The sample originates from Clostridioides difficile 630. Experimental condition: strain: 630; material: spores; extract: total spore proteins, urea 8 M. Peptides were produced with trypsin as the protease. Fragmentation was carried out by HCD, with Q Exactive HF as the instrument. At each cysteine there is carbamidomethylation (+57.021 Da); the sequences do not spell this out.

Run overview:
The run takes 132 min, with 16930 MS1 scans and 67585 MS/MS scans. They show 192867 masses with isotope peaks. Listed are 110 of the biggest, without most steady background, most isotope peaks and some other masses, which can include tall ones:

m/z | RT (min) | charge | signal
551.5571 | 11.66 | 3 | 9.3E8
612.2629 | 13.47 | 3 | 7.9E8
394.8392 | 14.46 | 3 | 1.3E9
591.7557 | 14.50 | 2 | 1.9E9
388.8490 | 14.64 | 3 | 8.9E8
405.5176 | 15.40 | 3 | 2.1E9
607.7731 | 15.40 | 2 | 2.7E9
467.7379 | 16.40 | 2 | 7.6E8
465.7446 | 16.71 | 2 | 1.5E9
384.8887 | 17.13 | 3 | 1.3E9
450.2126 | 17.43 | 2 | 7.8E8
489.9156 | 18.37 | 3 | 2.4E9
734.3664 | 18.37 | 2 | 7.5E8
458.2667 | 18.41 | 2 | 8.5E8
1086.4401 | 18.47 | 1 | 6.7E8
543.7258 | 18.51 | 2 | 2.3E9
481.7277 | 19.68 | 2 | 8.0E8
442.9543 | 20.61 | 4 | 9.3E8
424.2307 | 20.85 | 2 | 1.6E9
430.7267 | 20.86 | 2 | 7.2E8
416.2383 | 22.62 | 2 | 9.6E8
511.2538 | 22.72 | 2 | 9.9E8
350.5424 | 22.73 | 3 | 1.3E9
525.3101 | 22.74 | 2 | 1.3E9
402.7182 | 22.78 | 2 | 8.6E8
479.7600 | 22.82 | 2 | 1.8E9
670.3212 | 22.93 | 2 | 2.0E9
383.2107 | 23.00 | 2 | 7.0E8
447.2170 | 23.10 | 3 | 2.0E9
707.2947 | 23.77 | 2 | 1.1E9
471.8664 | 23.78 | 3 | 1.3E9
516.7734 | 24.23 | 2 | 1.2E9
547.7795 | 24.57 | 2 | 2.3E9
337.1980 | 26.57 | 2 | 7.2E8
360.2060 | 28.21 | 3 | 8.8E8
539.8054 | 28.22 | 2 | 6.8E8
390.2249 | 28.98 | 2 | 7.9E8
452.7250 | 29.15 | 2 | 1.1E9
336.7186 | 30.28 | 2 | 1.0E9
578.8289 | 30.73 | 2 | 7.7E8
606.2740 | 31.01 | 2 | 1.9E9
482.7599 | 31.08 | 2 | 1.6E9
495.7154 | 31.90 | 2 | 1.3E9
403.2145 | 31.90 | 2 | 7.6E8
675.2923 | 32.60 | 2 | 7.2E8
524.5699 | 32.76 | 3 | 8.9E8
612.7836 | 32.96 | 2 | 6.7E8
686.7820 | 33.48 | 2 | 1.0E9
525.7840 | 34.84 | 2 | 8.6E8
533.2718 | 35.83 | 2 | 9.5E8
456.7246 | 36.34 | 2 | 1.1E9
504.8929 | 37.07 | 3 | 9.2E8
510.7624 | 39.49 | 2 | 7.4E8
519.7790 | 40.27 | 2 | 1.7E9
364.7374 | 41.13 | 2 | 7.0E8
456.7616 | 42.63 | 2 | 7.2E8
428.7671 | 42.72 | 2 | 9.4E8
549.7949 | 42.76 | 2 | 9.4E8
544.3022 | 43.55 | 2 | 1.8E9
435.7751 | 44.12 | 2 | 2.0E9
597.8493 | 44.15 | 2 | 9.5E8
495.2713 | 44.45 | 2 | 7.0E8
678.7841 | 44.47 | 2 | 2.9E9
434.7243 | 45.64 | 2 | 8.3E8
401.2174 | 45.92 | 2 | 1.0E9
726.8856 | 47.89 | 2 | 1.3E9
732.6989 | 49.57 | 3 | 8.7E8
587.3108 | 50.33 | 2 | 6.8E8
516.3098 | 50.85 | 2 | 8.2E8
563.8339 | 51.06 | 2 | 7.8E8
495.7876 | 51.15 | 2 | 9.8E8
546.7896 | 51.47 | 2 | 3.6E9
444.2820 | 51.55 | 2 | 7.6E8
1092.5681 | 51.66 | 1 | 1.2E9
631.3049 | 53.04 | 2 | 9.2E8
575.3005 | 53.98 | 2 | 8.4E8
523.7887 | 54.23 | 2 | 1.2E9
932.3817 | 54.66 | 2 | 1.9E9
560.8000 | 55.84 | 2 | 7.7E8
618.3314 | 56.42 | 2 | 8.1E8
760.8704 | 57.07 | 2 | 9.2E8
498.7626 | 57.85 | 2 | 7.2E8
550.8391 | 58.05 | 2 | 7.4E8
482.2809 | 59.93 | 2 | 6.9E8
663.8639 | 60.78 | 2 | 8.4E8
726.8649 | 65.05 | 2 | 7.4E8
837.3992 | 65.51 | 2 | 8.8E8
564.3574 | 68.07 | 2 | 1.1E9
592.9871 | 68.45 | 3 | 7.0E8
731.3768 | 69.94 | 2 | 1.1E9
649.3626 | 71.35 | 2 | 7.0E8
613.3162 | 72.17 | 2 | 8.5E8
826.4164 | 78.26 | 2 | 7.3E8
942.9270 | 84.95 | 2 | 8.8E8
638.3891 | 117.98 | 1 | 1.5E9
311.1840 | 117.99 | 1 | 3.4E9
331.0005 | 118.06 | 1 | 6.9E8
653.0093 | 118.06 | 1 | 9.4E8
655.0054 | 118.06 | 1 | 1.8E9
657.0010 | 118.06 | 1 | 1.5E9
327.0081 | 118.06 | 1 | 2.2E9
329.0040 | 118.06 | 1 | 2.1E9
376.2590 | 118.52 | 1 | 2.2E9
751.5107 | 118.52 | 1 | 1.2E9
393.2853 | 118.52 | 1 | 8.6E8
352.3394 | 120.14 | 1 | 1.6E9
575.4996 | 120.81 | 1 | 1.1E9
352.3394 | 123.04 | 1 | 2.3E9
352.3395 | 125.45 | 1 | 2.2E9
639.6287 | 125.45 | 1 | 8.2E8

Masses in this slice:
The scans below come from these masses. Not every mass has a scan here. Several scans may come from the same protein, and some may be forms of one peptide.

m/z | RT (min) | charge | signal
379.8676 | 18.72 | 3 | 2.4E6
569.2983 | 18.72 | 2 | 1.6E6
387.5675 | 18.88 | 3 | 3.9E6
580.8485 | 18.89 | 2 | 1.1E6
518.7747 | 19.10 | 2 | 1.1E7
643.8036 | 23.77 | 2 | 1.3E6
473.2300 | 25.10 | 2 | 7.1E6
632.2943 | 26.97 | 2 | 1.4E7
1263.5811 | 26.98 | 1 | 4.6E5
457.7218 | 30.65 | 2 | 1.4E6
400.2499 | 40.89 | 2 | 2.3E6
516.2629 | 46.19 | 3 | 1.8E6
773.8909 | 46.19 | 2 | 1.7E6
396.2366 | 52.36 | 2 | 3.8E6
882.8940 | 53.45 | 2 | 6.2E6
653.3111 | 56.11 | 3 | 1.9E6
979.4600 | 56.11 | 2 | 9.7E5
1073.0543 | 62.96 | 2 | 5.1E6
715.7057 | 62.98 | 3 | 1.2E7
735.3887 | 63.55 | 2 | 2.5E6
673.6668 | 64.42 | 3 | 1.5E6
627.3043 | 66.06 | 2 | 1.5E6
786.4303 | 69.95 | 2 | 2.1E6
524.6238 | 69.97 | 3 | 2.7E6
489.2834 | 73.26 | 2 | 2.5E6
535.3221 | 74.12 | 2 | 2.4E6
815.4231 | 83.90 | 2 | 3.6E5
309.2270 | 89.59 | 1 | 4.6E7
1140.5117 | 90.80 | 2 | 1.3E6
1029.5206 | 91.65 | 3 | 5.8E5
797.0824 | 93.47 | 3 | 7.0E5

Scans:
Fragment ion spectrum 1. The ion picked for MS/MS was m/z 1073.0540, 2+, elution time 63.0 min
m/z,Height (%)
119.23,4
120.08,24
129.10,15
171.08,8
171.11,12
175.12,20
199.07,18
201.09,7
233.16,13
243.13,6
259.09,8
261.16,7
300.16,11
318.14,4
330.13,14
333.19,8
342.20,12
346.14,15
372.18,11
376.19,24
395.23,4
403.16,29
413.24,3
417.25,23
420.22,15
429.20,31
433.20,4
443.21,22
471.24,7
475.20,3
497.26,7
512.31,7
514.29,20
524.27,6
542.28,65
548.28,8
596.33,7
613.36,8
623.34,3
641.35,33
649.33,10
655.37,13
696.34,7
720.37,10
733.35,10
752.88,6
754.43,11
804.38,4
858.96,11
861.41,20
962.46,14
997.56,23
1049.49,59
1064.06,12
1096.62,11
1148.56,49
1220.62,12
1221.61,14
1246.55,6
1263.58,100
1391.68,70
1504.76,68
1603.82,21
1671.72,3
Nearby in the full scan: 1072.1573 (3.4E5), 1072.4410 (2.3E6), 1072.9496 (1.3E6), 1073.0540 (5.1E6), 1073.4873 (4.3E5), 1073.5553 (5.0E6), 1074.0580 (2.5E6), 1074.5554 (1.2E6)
Rank 1: VAEELVLKDVSTGASNDLER (secure, 99%)
Source protein: ATP-dependent zinc metalloprotease FtsH (ftsH2, Q181G0)
What each peak is:
171.11  b2
175.12  y1
201.09  AE internal
243.13  EL internal
259.09  EE internal
300.16  b3
330.13  AEE internal
342.20  ELV internal
372.18  EEL internal
417.25  y3
429.20  b4
443.21  AEEL internal
471.24  EELV internal
514.29  a5
524.27  b5-H2O
542.28  b5
613.36  a6
623.34  b6-H2O
641.35  b6
696.34  y13++
733.35  y6
752.88  y14++
754.43  b7
804.38  y7
858.96  y16++
861.41  y8
962.46  y9
997.56  b9
1049.49  y10
1064.06  precursor-H2O++
1096.62  b10
1148.56  y11
1246.55  y12-NH3
1263.58  y12
1391.68  y13
1504.76  y14
1603.82  y15

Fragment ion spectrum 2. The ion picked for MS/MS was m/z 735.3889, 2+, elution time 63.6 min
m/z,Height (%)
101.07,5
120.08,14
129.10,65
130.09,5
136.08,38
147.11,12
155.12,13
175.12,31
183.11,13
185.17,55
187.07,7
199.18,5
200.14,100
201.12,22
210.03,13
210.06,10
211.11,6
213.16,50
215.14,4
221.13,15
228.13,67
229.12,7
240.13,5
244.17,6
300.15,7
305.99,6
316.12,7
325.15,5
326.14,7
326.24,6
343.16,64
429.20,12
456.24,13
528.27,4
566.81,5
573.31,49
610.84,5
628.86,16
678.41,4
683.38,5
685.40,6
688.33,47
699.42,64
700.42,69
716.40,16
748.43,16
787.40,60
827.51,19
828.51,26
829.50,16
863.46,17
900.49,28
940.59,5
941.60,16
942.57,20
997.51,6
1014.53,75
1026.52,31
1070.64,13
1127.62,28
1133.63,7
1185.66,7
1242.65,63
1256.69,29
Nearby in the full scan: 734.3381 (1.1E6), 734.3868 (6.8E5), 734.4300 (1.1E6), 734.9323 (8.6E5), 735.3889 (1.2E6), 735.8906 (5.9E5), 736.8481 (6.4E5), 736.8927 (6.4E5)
Rank 1: NIDINLVDAQQAR (secure, 99%)
Source protein: DNA topoisomerase 1 (topA, Q18BD6)
What each peak is:
101.07  Imm-Q
175.12  y1
185.17  LV-CO internal
187.07  DA internal
200.14  a2
201.12  ID-CO internal
211.11  b2-NH3
213.16  LV internal
228.13  b2
229.12  ID internal
325.15  b3-H2O
326.14  b3-NH3
343.16  b3
456.24  b4
573.31  y5
683.38  b6
688.33  y6
787.40  y7
900.49  y8
997.51  y9-NH3
1014.53  y9
1127.62  y10
1242.65  y11

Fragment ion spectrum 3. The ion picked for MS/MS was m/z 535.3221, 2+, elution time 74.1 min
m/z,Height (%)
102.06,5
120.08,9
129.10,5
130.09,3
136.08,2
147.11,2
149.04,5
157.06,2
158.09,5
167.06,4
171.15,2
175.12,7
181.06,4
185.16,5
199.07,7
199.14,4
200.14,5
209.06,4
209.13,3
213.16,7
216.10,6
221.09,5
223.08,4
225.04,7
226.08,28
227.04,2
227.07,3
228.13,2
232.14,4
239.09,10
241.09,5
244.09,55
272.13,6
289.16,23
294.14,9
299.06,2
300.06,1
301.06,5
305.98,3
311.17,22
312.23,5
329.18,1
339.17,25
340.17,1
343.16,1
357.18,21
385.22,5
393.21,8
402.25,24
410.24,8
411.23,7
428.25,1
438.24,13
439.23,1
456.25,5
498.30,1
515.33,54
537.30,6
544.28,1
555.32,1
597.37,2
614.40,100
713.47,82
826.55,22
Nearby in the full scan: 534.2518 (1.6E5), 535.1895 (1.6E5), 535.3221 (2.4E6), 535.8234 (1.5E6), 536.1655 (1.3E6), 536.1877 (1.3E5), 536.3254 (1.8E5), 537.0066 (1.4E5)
Rank 1: ENIVVLLGGR (secure, 99%)
Source protein: ATP-dependent zinc metalloprotease FtsH (ftsH2, Q181G0)
What each peak is:
102.06  a1
158.09  y1-NH3
171.15  VV-CO internal
175.12  y1
185.16  IV-CO internal
199.14  VV internal
200.14  NI-CO internal
213.16  IV internal
216.10  a2
226.08  b2-H2O
227.07  b2-NH3
228.13  NI internal
232.14  y2
244.09  b2
272.13  y3-NH3
289.16  y3
312.23  IVV internal
329.18  a3
339.17  b3-H2O
357.18  b3
385.22  y4-NH3
402.25  y4
438.24  b4-H2O
456.25  b4
498.30  y5-NH3
515.33  y5
537.30  b5-H2O
555.32  b5
597.37  y6-NH3
614.40  y6
713.47  y7
826.55  y8

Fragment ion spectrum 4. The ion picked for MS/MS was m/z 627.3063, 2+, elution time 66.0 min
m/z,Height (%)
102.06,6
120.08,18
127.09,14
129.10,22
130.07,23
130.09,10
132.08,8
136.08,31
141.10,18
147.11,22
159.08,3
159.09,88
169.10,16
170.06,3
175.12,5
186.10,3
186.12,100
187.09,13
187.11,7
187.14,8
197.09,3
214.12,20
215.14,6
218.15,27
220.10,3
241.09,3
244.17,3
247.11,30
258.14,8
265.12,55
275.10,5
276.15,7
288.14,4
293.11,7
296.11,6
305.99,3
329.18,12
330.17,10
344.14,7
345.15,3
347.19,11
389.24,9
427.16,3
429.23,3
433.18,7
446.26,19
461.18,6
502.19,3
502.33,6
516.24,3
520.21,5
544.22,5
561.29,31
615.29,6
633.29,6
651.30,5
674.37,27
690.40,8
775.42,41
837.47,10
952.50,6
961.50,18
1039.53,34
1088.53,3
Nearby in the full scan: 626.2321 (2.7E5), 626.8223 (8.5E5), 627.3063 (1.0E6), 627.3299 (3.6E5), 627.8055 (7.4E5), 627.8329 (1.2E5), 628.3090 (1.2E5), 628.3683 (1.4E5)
Rank 1: EYWTIDVEAK (secure, 99%)
Source protein: DNA topoisomerase 1 (topA, Q18BD6)
What each peak is:
102.06  a1
129.10  y1-H2O
130.09  y1-NH3
136.08  Imm-Y
147.11  y1
159.09  Imm-W
187.14  TI-CO internal
215.14  TI internal
218.15  y2
265.12  a2
275.10  b2-H2O
293.11  b2
329.18  y3-H2O
330.17  y3-NH3
344.14  DVE internal
347.19  y3
429.23  y4-NH3
446.26  y4
461.18  b3-H2O
561.29  y5
674.37  y6
775.42  y7
961.50  y8
Looks chimeric with: NVSDFSTLIEK (2+, m/z 626.82): b2 214.12, y2 276.15, y3 389.24, y4 502.33, y6 690.40, y7 837.47, y8 952.50, y9 1039.53

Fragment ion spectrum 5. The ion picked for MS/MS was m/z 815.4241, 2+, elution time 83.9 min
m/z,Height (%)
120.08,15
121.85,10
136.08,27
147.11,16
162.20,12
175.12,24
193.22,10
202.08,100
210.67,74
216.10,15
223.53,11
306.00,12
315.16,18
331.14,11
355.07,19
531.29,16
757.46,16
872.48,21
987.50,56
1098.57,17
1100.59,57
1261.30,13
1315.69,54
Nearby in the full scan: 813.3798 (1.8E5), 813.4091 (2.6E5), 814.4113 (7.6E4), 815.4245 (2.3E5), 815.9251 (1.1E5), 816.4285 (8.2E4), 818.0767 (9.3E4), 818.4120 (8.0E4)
Rank 1: SNLSQIDDLIQIDR (secure, 99%)
Source protein: Gnat family acetyltransferase (CD630_24760, Q182G3)
What each peak is:
175.12  y1
202.08  b2
216.10  SQ internal
315.16  b3
531.29  y4
757.46  y6
872.48  y7
987.50  y8
1100.59  y9
1315.69  y11

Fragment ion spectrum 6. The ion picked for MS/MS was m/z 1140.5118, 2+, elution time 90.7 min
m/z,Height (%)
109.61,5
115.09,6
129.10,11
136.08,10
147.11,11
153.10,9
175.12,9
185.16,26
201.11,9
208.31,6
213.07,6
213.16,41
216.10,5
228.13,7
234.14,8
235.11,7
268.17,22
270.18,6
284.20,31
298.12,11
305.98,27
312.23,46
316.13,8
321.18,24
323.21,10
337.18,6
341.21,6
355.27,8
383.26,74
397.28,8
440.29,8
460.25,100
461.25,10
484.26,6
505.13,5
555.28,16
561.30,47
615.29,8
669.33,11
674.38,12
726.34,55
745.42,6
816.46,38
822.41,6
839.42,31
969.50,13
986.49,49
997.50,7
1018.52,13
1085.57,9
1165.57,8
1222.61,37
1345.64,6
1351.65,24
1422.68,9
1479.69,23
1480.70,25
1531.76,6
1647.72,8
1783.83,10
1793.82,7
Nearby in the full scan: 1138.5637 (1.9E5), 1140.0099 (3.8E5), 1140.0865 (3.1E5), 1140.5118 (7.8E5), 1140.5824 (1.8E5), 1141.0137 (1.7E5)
Rank 1: LGPMSFDSDDEVFLGNSFSSK as its M+1 isotope (secure, 99%)
Source protein: ATP-dependent zinc metalloprotease FtsH (ftsH2, Q181G0)
What each peak is:
129.10  y1-H2O
147.11  y1
153.10  b2-H2O
234.14  y2
268.17  b3
298.12  PMS-H2O internal
316.13  PMS internal
321.18  y3
555.28  y5
615.29  b6-H2O
669.33  y6
726.34  y7
822.41  y8-NH3
839.42  y8
986.49  y9
1085.57  y10

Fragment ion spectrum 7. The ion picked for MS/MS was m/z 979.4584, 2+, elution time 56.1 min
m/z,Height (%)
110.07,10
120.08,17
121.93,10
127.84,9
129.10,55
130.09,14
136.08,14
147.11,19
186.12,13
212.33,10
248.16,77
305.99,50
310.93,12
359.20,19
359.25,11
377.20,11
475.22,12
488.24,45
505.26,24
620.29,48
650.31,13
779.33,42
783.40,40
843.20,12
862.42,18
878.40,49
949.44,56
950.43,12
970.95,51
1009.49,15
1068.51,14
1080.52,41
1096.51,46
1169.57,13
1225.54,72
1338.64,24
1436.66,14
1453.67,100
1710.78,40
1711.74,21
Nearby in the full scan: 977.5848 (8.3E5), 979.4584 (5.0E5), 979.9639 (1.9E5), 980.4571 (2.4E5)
Rank 1: RNYSEEVAFEIDQETK (secure, 99%)
Source protein: ATP-dependent zinc metalloprotease FtsH (ftsH2, Q181G0)
What each peak is:
120.08  Imm-F
129.10  y1-H2O
130.09  y1-NH3
136.08  Imm-Y
147.11  y1
248.16  y2
359.20  y3-H2O
377.20  y3
475.22  b8++
488.24  y4-NH3
505.26  y4
620.29  y5
779.33  b6
862.42  y7
878.40  b7
949.44  b8
970.95  precursor-NH3++
1009.49  y8
1068.51  a9
1080.52  y9
1096.51  b9
1225.54  b10
1338.64  b11
1453.67  b12
1710.78  b14

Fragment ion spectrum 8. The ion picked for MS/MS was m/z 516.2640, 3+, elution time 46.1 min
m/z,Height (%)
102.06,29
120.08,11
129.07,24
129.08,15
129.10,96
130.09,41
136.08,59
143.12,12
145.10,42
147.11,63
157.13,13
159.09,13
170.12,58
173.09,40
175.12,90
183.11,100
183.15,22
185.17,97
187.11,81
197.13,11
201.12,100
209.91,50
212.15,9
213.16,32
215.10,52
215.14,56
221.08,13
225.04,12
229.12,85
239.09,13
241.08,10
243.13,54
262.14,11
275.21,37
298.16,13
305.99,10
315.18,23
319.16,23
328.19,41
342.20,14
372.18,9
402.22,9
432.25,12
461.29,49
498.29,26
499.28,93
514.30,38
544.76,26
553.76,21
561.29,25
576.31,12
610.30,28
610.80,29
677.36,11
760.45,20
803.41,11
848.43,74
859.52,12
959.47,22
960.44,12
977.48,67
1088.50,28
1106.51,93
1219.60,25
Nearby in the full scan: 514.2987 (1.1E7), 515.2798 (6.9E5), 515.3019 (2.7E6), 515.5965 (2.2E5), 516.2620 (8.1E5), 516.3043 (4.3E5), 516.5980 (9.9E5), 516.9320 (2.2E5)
Rank 1: LDVIEEGNTDWKK (secure, 99%)
Source protein: DNA topoisomerase 1 (topA, Q18BD6)
What each peak is:
102.06  Imm-E
129.10  y1-H2O
130.09  y1-NH3
147.11  y1
159.09  Imm-W
201.12  a2
229.12  b2
275.21  y2
328.19  b3
372.18  IEE internal
461.29  y3
544.76  y9-H2O++
553.76  y9++
576.31  y4
610.30  y10++
610.80  y10++ isotope
677.36  y5
848.43  y7
959.47  y8-H2O
960.44  y8-NH3
977.48  y8
1088.50  y9-H2O
1106.51  y9
1219.60  y10

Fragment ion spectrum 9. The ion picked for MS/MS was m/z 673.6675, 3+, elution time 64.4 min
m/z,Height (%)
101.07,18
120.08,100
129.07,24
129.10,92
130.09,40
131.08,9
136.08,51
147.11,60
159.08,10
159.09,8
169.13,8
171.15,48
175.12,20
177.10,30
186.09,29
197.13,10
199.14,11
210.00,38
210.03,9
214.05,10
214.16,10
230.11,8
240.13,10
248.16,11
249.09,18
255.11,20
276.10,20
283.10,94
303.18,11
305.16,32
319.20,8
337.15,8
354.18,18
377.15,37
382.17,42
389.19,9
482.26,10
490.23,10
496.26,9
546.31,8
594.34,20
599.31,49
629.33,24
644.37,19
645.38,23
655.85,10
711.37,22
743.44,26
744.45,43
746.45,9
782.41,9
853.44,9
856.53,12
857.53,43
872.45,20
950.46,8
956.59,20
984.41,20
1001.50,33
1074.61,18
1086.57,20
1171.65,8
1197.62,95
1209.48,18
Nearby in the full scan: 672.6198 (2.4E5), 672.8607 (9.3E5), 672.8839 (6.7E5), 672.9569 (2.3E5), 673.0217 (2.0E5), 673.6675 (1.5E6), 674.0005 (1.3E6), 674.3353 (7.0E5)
Rank 1: AGGFTM[Oxidation]QLPVEDKFYATK (secure, 99%)
Source protein: ATP-dependent zinc metalloprotease FtsH (ftsH2, Q181G0)
What each peak is:
101.07  a2
120.08  Imm-F
129.07  b2
129.10  y1-H2O
130.09  y1-NH3
136.08  Imm-Y
147.11  y1
186.09  b3
248.16  y2
319.20  y3
377.15  TM[Oxidation]Q internal
389.19  M[Oxidation]QL internal
482.26  y4
490.23  TM[Oxidation]QL internal
599.31  y10++
629.33  y5
655.85  y11++
711.37  y12-NH3++
872.45  y7
1001.50  y8
1197.62  y10

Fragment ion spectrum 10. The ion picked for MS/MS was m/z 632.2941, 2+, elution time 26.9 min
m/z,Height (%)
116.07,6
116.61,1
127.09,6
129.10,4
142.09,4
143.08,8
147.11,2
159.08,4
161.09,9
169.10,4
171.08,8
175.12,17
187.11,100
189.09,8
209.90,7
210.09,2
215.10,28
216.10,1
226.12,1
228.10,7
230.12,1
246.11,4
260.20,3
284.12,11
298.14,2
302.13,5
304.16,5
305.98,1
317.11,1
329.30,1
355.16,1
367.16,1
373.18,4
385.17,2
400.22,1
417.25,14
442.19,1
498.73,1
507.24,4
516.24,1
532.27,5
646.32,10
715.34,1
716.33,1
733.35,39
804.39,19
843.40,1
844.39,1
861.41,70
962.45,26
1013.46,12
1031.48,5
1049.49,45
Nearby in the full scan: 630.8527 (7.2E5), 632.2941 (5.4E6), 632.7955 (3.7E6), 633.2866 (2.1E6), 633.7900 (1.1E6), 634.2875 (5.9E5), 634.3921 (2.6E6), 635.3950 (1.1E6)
Against scan 1, this peptide measures about 881.52 Da lighter. The peaks in common include that scan's y1, y3, y6, y7, y8, y9 and y10. Shifted by that mass: that scan's b10 to 215.10 (b2 here).
Rank 1: DVSTGASNDLER (secure, 99%)
Source protein: ATP-dependent zinc metalloprotease FtsH (ftsH2, Q181G0)
What each peak is:
159.08  TG internal
161.09  ST-CO internal
171.08  ST-H2O internal
175.12  y1
187.11  a2
189.09  ST internal
215.10  b2
228.10  STG-H2O internal
230.12  TGA internal
246.11  STG internal
284.12  b3-H2O
302.13  b3
304.16  y2
317.11  SND internal
385.17  b4-H2O
400.22  y3-NH3
417.25  y3
442.19  b5-H2O
516.24  y10-H2O++
532.27  y4
646.32  y5
715.34  y6-H2O
716.33  y6-NH3
733.35  y6
804.39  y7
843.40  y8-H2O
861.41  y8
962.45  y9
1031.48  y10-H2O
1049.49  y10

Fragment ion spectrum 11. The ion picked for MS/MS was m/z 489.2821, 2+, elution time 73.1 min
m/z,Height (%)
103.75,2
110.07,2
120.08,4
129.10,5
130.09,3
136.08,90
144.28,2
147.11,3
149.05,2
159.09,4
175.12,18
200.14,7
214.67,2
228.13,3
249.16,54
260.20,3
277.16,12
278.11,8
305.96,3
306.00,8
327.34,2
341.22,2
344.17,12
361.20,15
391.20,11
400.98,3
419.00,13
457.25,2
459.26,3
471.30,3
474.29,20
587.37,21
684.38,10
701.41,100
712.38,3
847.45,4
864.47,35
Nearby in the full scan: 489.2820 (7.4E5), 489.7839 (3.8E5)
Rank 1: LYNLIWR (secure, 99%)
Source protein: DNA topoisomerase 1 (topA, Q18BD6)
What each peak is:
136.08  Imm-Y
159.09  Imm-W
175.12  y1
200.14  NL-CO internal
228.13  NL internal
249.16  a2
277.16  b2
278.11  YN internal
341.22  NLI internal
344.17  y2-NH3
361.20  y2
391.20  b3
457.25  y3-NH3
474.29  y3
587.37  y4
684.38  y5-NH3
701.41  y5
847.45  y6-NH3
864.47  y6

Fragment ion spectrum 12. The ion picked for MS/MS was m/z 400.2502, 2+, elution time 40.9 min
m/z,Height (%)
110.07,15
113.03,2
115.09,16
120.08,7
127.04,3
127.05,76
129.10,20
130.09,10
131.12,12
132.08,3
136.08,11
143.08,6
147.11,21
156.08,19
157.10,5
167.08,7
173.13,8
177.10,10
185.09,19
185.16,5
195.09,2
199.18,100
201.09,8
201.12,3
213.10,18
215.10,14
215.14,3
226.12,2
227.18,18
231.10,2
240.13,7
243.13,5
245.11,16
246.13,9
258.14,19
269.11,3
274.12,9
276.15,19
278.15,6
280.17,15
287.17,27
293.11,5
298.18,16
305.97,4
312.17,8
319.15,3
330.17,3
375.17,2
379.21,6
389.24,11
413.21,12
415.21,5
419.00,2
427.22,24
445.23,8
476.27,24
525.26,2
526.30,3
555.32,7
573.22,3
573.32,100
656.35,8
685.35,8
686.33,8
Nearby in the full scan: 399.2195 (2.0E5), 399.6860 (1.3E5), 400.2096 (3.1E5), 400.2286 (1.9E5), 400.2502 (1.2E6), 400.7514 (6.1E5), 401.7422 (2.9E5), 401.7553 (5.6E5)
Rank 1: ILPSIEK (probable, 95%)
Source protein: DNA topoisomerase 1 (topA, Q18BD6)
What each peak is:
129.10  y1-H2O
130.09  y1-NH3
147.11  y1
157.10  PS-CO internal
167.08  PS-H2O internal
173.13  SI-CO internal
185.09  PS internal
199.18  a2
201.12  SI internal
215.14  IE-CO internal
227.18  b2
243.13  IE internal
258.14  y2-H2O
276.15  y2
280.17  LPS-H2O internal
287.17  y5++
298.18  LPS internal
330.17  SIE internal
389.24  y3
427.22  PSIE internal
476.27  y4
555.32  y5-H2O
573.32  y5

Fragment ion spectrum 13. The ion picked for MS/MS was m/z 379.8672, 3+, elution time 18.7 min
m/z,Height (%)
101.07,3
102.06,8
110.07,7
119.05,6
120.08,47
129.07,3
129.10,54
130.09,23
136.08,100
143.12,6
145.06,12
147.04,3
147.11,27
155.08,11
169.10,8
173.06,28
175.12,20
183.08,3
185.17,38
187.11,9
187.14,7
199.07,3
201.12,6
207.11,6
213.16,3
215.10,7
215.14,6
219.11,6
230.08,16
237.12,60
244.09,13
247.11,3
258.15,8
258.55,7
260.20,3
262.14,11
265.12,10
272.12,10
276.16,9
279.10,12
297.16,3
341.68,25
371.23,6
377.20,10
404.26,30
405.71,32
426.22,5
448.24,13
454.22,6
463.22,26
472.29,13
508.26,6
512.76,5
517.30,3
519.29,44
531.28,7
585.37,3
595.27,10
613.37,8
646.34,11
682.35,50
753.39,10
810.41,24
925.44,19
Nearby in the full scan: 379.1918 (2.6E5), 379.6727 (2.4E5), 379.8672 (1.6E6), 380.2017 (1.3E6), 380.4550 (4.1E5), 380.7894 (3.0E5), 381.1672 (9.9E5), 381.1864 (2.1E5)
Rank 1: IVDGAYDKTR (secure, 99%)
Source protein: ATP-dependent zinc metalloprotease FtsH (ftsH2, Q181G0)
What each peak is:
101.07  GA-CO internal
129.07  GA internal
136.08  Imm-Y
145.06  DG-CO internal
173.06  DG internal
175.12  y1
185.17  a2
187.11  VD-CO internal
213.16  b2
215.10  VD internal
244.09  DGA internal
272.12  VDG internal
276.16  y2
279.10  YD internal
341.68  y5++
377.20  y6++
404.26  y3
405.71  y7++
454.22  y8-H2O++
463.22  y8++
512.76  y9++
519.29  y4
682.35  y5
753.39  y6
810.41  y7
925.44  y8

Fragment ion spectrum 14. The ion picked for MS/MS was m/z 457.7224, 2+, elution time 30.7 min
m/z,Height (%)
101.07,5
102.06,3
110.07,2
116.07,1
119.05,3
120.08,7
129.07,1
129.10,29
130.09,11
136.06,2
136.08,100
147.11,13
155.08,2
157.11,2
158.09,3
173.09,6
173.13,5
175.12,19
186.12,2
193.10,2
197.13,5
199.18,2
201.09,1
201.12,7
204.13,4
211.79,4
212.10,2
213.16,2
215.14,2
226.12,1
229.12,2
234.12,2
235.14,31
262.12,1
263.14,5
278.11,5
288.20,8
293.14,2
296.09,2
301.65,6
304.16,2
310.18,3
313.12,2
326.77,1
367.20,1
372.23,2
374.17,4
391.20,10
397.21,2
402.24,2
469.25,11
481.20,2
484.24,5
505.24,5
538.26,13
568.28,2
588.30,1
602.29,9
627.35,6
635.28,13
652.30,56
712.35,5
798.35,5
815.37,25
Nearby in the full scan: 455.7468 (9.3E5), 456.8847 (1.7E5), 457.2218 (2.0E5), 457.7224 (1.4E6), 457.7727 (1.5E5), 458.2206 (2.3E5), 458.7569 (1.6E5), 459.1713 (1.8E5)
Rank 1: VYNFSER (secure, 99%)
Source protein: DNA topoisomerase 1 (topA, Q18BD6)
What each peak is:
102.06  Imm-E
120.08  Imm-F
136.08  Imm-Y
157.11  y1-H2O
158.09  y1-NH3
175.12  y1
234.12  NF-CO internal
235.14  a2
262.12  NF internal
263.14  b2
278.11  YN internal
304.16  y2
374.17  y3-NH3
391.20  y3
538.26  y4
635.28  y5-NH3
652.30  y5
798.35  y6-NH3
815.37  y6

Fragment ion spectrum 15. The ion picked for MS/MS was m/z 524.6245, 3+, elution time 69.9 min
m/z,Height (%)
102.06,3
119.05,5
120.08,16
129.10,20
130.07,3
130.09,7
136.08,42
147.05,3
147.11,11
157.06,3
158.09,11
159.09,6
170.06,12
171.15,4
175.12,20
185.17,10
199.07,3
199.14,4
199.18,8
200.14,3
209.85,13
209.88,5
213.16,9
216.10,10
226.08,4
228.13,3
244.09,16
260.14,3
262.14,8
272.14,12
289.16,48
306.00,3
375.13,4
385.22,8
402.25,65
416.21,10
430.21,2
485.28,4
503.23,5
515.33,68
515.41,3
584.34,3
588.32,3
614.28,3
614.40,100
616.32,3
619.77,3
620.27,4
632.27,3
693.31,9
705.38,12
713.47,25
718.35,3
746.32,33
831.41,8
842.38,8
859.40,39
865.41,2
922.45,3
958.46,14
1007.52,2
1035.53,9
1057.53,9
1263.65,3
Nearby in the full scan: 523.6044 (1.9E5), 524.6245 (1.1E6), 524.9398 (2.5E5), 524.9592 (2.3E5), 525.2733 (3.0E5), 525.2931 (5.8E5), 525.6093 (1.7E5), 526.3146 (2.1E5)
Compared with scan 3, the neutral mass is about 502.22 Da heavier. Recurring here: scan 3's y1, y3, y4, y5, y6 and y7. Moved by the same mass: that scan's b2 to 746.32 (b6 here), b3 to 859.40 (b7 here), b4 to 958.46 (b8 here), b5 to 1057.53 (b9 here).
Rank 1: NEMKENIVVLLGGR (secure, 99%)
Source protein: ATP-dependent zinc metalloprotease FtsH (ftsH2, Q181G0)
What each peak is:
102.06  Imm-E
158.09  y1-NH3
171.15  VV-CO internal
175.12  y1
185.17  IV-CO internal
199.14  VV internal
200.14  NI-CO internal
213.16  IV internal
216.10  a2
226.08  b2-H2O
228.13  NI internal
244.09  b2
260.14  MK internal
272.14  y3-NH3
289.16  y3
375.13  b3
385.22  y4-NH3
402.25  y4
430.21  b7++
503.23  b4
515.33  y5
614.40  y6
632.27  b5
713.47  y7
746.32  b6
842.38  b7-NH3
859.40  b7
958.46  b8
1057.53  b9

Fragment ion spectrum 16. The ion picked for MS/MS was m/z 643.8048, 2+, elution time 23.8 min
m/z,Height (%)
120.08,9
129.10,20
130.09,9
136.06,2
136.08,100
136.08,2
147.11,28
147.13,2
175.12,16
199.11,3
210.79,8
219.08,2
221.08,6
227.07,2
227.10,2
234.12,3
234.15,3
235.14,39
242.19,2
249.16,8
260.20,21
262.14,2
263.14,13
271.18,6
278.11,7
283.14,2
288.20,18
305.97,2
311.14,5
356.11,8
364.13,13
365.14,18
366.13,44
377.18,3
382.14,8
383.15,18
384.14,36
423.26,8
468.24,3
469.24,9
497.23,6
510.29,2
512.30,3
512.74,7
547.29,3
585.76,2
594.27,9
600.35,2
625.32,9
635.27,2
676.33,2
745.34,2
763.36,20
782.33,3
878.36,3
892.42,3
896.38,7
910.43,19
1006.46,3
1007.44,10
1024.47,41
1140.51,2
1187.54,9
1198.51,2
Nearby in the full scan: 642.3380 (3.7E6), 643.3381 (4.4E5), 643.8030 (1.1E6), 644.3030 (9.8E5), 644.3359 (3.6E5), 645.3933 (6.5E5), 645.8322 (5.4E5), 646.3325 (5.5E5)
Against scan 14, this peptide measures about 372.16 Da heavier. Shared peaks include scan 14's b2. Moved by the same mass: scan 14's y1 to 547.29 (y4 here), y2 to 676.33 (y5 here), y3 to 763.36 (y6 here), y4 to 910.43 (y7 here), y5 to 1024.47 (y8 here).
Rank 1: VYNFSEREDK (secure, 99%)
Source protein: DNA topoisomerase 1 (topA, Q18BD6)
What each peak is:
120.08  Imm-F
129.10  y1-H2O
130.09  y1-NH3
136.08  Imm-Y
147.11  y1
235.14  a2
262.14  y2
263.14  b2
278.11  YN internal
377.18  b3
512.74  y8++
547.29  y4
585.76  y9-NH3++
594.27  y9++
676.33  y5
745.34  y6-H2O
763.36  y6
892.42  y7-H2O
910.43  y7
1006.46  y8-H2O
1024.47  y8
1140.51  b9
1187.54  y9

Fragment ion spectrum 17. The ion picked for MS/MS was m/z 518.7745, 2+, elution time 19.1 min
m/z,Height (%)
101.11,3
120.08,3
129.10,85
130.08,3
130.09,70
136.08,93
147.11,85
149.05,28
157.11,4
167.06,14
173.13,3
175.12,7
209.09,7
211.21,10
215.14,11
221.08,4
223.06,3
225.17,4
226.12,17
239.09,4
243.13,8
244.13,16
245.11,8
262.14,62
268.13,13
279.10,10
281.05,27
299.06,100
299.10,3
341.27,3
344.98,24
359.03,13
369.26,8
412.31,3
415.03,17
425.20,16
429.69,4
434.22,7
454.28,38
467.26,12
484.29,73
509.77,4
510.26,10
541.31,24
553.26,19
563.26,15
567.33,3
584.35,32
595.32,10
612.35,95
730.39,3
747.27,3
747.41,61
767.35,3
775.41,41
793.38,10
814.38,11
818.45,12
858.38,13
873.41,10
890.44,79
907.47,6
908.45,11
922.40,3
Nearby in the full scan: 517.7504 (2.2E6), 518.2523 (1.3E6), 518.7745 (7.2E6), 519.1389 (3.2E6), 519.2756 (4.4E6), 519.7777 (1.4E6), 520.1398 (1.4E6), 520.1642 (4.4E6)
Rank 1: RIVDGAYDK (secure, 99%)
Source protein: ATP-dependent zinc metalloprotease FtsH (ftsH2, Q181G0)
What each peak is:
101.11  Imm-K
129.10  y1-H2O
130.09  y1-NH3
136.08  Imm-Y
147.11  y1
244.13  y2-H2O
245.11  y2-NH3
262.14  y2
268.13  y5-H2O++
279.10  YD internal
341.27  a3
369.26  b3
425.20  y3
467.26  b4-NH3
484.29  b4
509.77  precursor-H2O++
510.26  precursor-NH3++
541.31  b5
553.26  y5
584.35  a6
595.32  b6-NH3
612.35  b6
747.41  a7
767.35  y7
775.41  b7
873.41  b8-NH3
890.44  b8

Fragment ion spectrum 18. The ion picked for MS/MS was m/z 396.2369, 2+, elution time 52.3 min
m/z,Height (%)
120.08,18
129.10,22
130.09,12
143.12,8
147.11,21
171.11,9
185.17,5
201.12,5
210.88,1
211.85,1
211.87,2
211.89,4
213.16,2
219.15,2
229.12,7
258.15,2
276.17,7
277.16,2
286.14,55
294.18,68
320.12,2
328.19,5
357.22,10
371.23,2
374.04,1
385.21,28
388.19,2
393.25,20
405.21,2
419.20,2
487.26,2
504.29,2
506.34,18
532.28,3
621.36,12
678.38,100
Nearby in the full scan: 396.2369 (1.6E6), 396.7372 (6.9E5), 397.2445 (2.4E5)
Rank 1: IGDIVFK (secure, 99%)
Source protein: DNA topoisomerase 1 (topA, Q18BD6)
What each peak is:
120.08  Imm-F
129.10  y1-H2O
130.09  y1-NH3
143.12  a2
147.11  y1
171.11  b2
185.17  IV-CO internal
201.12  DI-CO internal
213.16  IV internal
229.12  DI internal
258.15  a3
276.17  y2-H2O
286.14  b3
294.18  y2
328.19  DIV internal
385.21  GDIV internal
393.25  y3
506.34  y4
621.36  y5
678.38  y6

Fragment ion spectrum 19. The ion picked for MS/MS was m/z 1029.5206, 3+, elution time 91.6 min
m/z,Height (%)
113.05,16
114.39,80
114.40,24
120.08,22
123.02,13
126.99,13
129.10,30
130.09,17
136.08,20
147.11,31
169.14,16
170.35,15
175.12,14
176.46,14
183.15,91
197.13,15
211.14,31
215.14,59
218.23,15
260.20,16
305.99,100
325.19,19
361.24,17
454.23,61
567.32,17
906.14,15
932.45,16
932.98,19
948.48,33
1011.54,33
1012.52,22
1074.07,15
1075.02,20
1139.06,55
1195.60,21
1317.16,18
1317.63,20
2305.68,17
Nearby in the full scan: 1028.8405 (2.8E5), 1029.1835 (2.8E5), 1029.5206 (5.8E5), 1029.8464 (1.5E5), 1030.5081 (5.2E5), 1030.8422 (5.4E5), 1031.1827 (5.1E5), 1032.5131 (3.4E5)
Rank 1: ELPLNEIENAVTEENSSKEVEEQLTIK as its M+1 isotope (probable, 90%)
Source protein: ATP-dependent zinc metalloprotease FtsH (ftsH2, Q181G0)
What each peak is:
129.10  y1-H2O
130.09  y1-NH3
147.11  y1
215.14  a2
260.20  y2
325.19  PLN internal
361.24  y3
454.23  PLNE internal
567.32  b5
932.45  y16++
948.48  y25+++
1139.06  y20++
1195.60  y21++
1317.16  y23++

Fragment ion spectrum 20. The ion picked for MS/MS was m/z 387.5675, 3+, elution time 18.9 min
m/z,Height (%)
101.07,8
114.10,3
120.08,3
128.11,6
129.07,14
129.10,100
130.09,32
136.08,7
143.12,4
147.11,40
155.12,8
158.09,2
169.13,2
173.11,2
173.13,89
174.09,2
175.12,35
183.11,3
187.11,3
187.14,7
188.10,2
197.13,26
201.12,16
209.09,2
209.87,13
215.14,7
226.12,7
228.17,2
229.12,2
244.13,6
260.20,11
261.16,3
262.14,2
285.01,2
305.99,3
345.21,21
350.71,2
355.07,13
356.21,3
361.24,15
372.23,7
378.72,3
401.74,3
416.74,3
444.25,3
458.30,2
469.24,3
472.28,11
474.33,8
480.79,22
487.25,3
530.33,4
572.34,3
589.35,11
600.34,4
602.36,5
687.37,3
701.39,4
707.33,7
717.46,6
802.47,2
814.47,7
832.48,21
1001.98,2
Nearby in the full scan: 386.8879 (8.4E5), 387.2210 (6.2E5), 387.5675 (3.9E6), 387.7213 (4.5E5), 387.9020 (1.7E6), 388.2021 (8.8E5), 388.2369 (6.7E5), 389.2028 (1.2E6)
Rank 1: TVKDKDITLK (secure, 99%)
Source protein: DNA topoisomerase 1 (topA, Q18BD6)
What each peak is:
129.10  y1-H2O
130.09  y1-NH3
147.11  y1
173.13  a2
183.11  b2-H2O
187.14  IT-CO internal
197.13  IT-H2O internal
201.12  b2
215.14  IT internal
228.17  VK internal
229.12  DI internal
244.13  KD internal
260.20  y2
350.71  y6-NH3++
361.24  y3
372.23  KDK internal
416.74  y7++
444.25  b4
472.28  y8-NH3++
474.33  y4
480.79  y8++
487.25  KDKD internal
530.33  y9++
572.34  b5
589.35  y5
687.37  b6
717.46  y6
814.47  y7-H2O
832.48  y7

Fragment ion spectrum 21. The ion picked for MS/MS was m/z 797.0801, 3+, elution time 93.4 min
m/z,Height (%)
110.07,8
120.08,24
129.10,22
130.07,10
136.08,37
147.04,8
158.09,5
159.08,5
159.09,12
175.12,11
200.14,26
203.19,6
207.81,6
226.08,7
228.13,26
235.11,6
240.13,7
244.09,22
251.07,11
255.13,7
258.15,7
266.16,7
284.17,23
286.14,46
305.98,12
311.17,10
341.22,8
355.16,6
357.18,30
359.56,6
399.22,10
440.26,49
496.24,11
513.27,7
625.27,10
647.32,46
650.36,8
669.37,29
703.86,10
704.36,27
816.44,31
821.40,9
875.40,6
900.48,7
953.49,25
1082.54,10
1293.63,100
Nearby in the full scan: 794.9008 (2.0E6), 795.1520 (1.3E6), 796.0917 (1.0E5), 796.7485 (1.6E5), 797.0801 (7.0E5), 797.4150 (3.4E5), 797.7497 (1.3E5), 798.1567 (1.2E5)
Rank 1: GDILNIENILPDQHFTQPPAR as its M+1 isotope (probable, 85%); alternatively GDILNIEN[Deamidated]ILPDQHFTQPPAR (outside chance, 10%)
The 1 Da shift has two readings: isotope or deamidation.
Source protein: DNA topoisomerase 1 (topA, Q18BD6)
What each peak is (top candidate):
110.07  Imm-H
120.08  Imm-F
158.09  y1-NH3
175.12  y1
200.14  LN-CO internal
226.08  EN-H2O internal
228.13  LN internal
244.09  EN internal
258.15  a3
286.14  b3
341.22  ILN internal
357.18  NIE internal
399.22  b4
440.26  y4
496.24  b5-NH3
513.27  b5
625.27  PDQHF internal
647.32  y11++
669.37  y6
703.86  y12++
704.36  y12++ isotope
816.44  y7
953.49  y8
1293.63  y11

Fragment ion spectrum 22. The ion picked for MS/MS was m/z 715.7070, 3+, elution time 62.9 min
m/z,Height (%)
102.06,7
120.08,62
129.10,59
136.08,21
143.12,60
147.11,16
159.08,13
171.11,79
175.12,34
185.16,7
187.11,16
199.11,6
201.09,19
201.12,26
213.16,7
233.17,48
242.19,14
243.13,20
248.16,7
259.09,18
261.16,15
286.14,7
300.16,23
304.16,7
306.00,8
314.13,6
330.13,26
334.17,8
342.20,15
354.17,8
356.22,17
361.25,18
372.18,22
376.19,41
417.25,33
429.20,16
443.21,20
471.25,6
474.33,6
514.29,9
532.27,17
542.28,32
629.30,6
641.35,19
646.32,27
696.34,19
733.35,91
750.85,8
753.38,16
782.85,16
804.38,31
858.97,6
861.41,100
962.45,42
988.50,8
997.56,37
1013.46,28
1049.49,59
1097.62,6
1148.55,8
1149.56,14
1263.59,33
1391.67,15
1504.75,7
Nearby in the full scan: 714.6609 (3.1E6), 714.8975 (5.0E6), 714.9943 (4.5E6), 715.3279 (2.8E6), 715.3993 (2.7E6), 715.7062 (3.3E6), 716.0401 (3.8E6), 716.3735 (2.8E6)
The same neutral mass as scan 1, in a different charge state and at about the same time. Shared peaks include that scan's y9, y10, y11, y12, y13, y13++, y14 and y16++.
Rank 1: VAEELVLKDVSTGASNDLER (secure, 99%)
Source protein: ATP-dependent zinc metalloprotease FtsH (ftsH2, Q181G0)
What each peak is:
102.06  Imm-E
143.12  a2
159.08  TG internal
171.11  b2
175.12  y1
185.16  LV-CO internal
187.11  VS internal
201.09  AE internal
213.16  LV internal
242.19  LK internal
243.13  EL internal
259.09  EE internal
300.16  b3
304.16  y2
330.13  AEE internal
342.20  ELV internal
354.17  EEL-H2O internal
372.18  EEL internal
417.25  y3
429.20  b4
443.21  AEEL internal
471.25  EELV internal
514.29  a5
532.27  y4
542.28  b5
641.35  b6
646.32  y5
696.34  y13++
733.35  y6
804.38  y7
858.97  y16++
861.41  y8
962.45  y9
997.56  b9
1049.49  y10
1148.55  y11
1263.59  y12
1391.67  y13
1504.75  y14

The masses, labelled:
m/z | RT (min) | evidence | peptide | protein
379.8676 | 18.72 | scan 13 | IVDGAYDKTR | ftsH2
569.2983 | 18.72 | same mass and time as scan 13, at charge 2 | IVDGAYDKTR | ftsH2
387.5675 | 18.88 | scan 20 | TVKDKDITLK | topA
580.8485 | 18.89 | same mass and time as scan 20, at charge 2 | TVKDKDITLK | topA
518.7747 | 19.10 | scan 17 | RIVDGAYDK | ftsH2
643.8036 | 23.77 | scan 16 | VYNFSEREDK | topA
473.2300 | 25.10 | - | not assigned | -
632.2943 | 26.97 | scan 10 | DVSTGASNDLER | ftsH2
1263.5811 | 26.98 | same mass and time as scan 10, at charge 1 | DVSTGASNDLER | ftsH2
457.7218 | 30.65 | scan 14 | VYNFSER | topA
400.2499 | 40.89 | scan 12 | ILPSIEK | topA
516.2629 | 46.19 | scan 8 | LDVIEEGNTDWKK | topA
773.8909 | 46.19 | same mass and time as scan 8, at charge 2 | LDVIEEGNTDWKK | topA
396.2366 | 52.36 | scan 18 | IGDIVFK | topA
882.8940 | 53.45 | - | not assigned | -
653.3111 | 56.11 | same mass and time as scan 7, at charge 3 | RNYSEEVAFEIDQETK | ftsH2
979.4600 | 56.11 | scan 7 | RNYSEEVAFEIDQETK | ftsH2
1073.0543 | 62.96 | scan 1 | VAEELVLKDVSTGASNDLER | ftsH2
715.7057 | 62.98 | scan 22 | VAEELVLKDVSTGASNDLER | ftsH2
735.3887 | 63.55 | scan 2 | NIDINLVDAQQAR | topA
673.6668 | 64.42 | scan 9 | AGGFTM[Oxidation]QLPVEDKFYATK | ftsH2
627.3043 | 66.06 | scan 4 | EYWTIDVEAK | topA
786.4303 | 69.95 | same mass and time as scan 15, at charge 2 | NEMKENIVVLLGGR | ftsH2
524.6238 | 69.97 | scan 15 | NEMKENIVVLLGGR | ftsH2
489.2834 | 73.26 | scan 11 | LYNLIWR | topA
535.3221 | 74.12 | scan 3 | ENIVVLLGGR | ftsH2
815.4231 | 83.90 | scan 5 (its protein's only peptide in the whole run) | SNLSQIDDLIQIDR | Gnat family acetyltransferase (Q182G3) (rests on one peptide)
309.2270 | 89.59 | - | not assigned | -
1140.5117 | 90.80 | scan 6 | LGPMSFDSDDEVFLGNSFSSK as its M+1 isotope | ftsH2
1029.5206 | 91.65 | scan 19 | ELPLNEIENAVTEENSSKEVEEQLTIK as its M+1 isotope | ftsH2
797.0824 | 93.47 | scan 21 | GDILNIENILPDQHFTQPPAR as its M+1 isotope | topA

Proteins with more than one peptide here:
- Scans 1, 3, 6, 7, 9, 10, 13, 15, 17, 19 and 22: 10 peptides of ATP-dependent zinc metalloprotease FtsH (ftsH2, Q181G0). These scans cover residues 461-512, 530-577 and 612-638 of its 664 residues.
- Scans 2, 4, 8, 11, 12, 14, 16, 18, 20 and 21: 10 peptides of DNA topoisomerase 1 (topA, Q18BD6). These scans cover residues 128-140, 190-209, 374-380, 401-407, 421-458 and 532-544 of its 695 residues.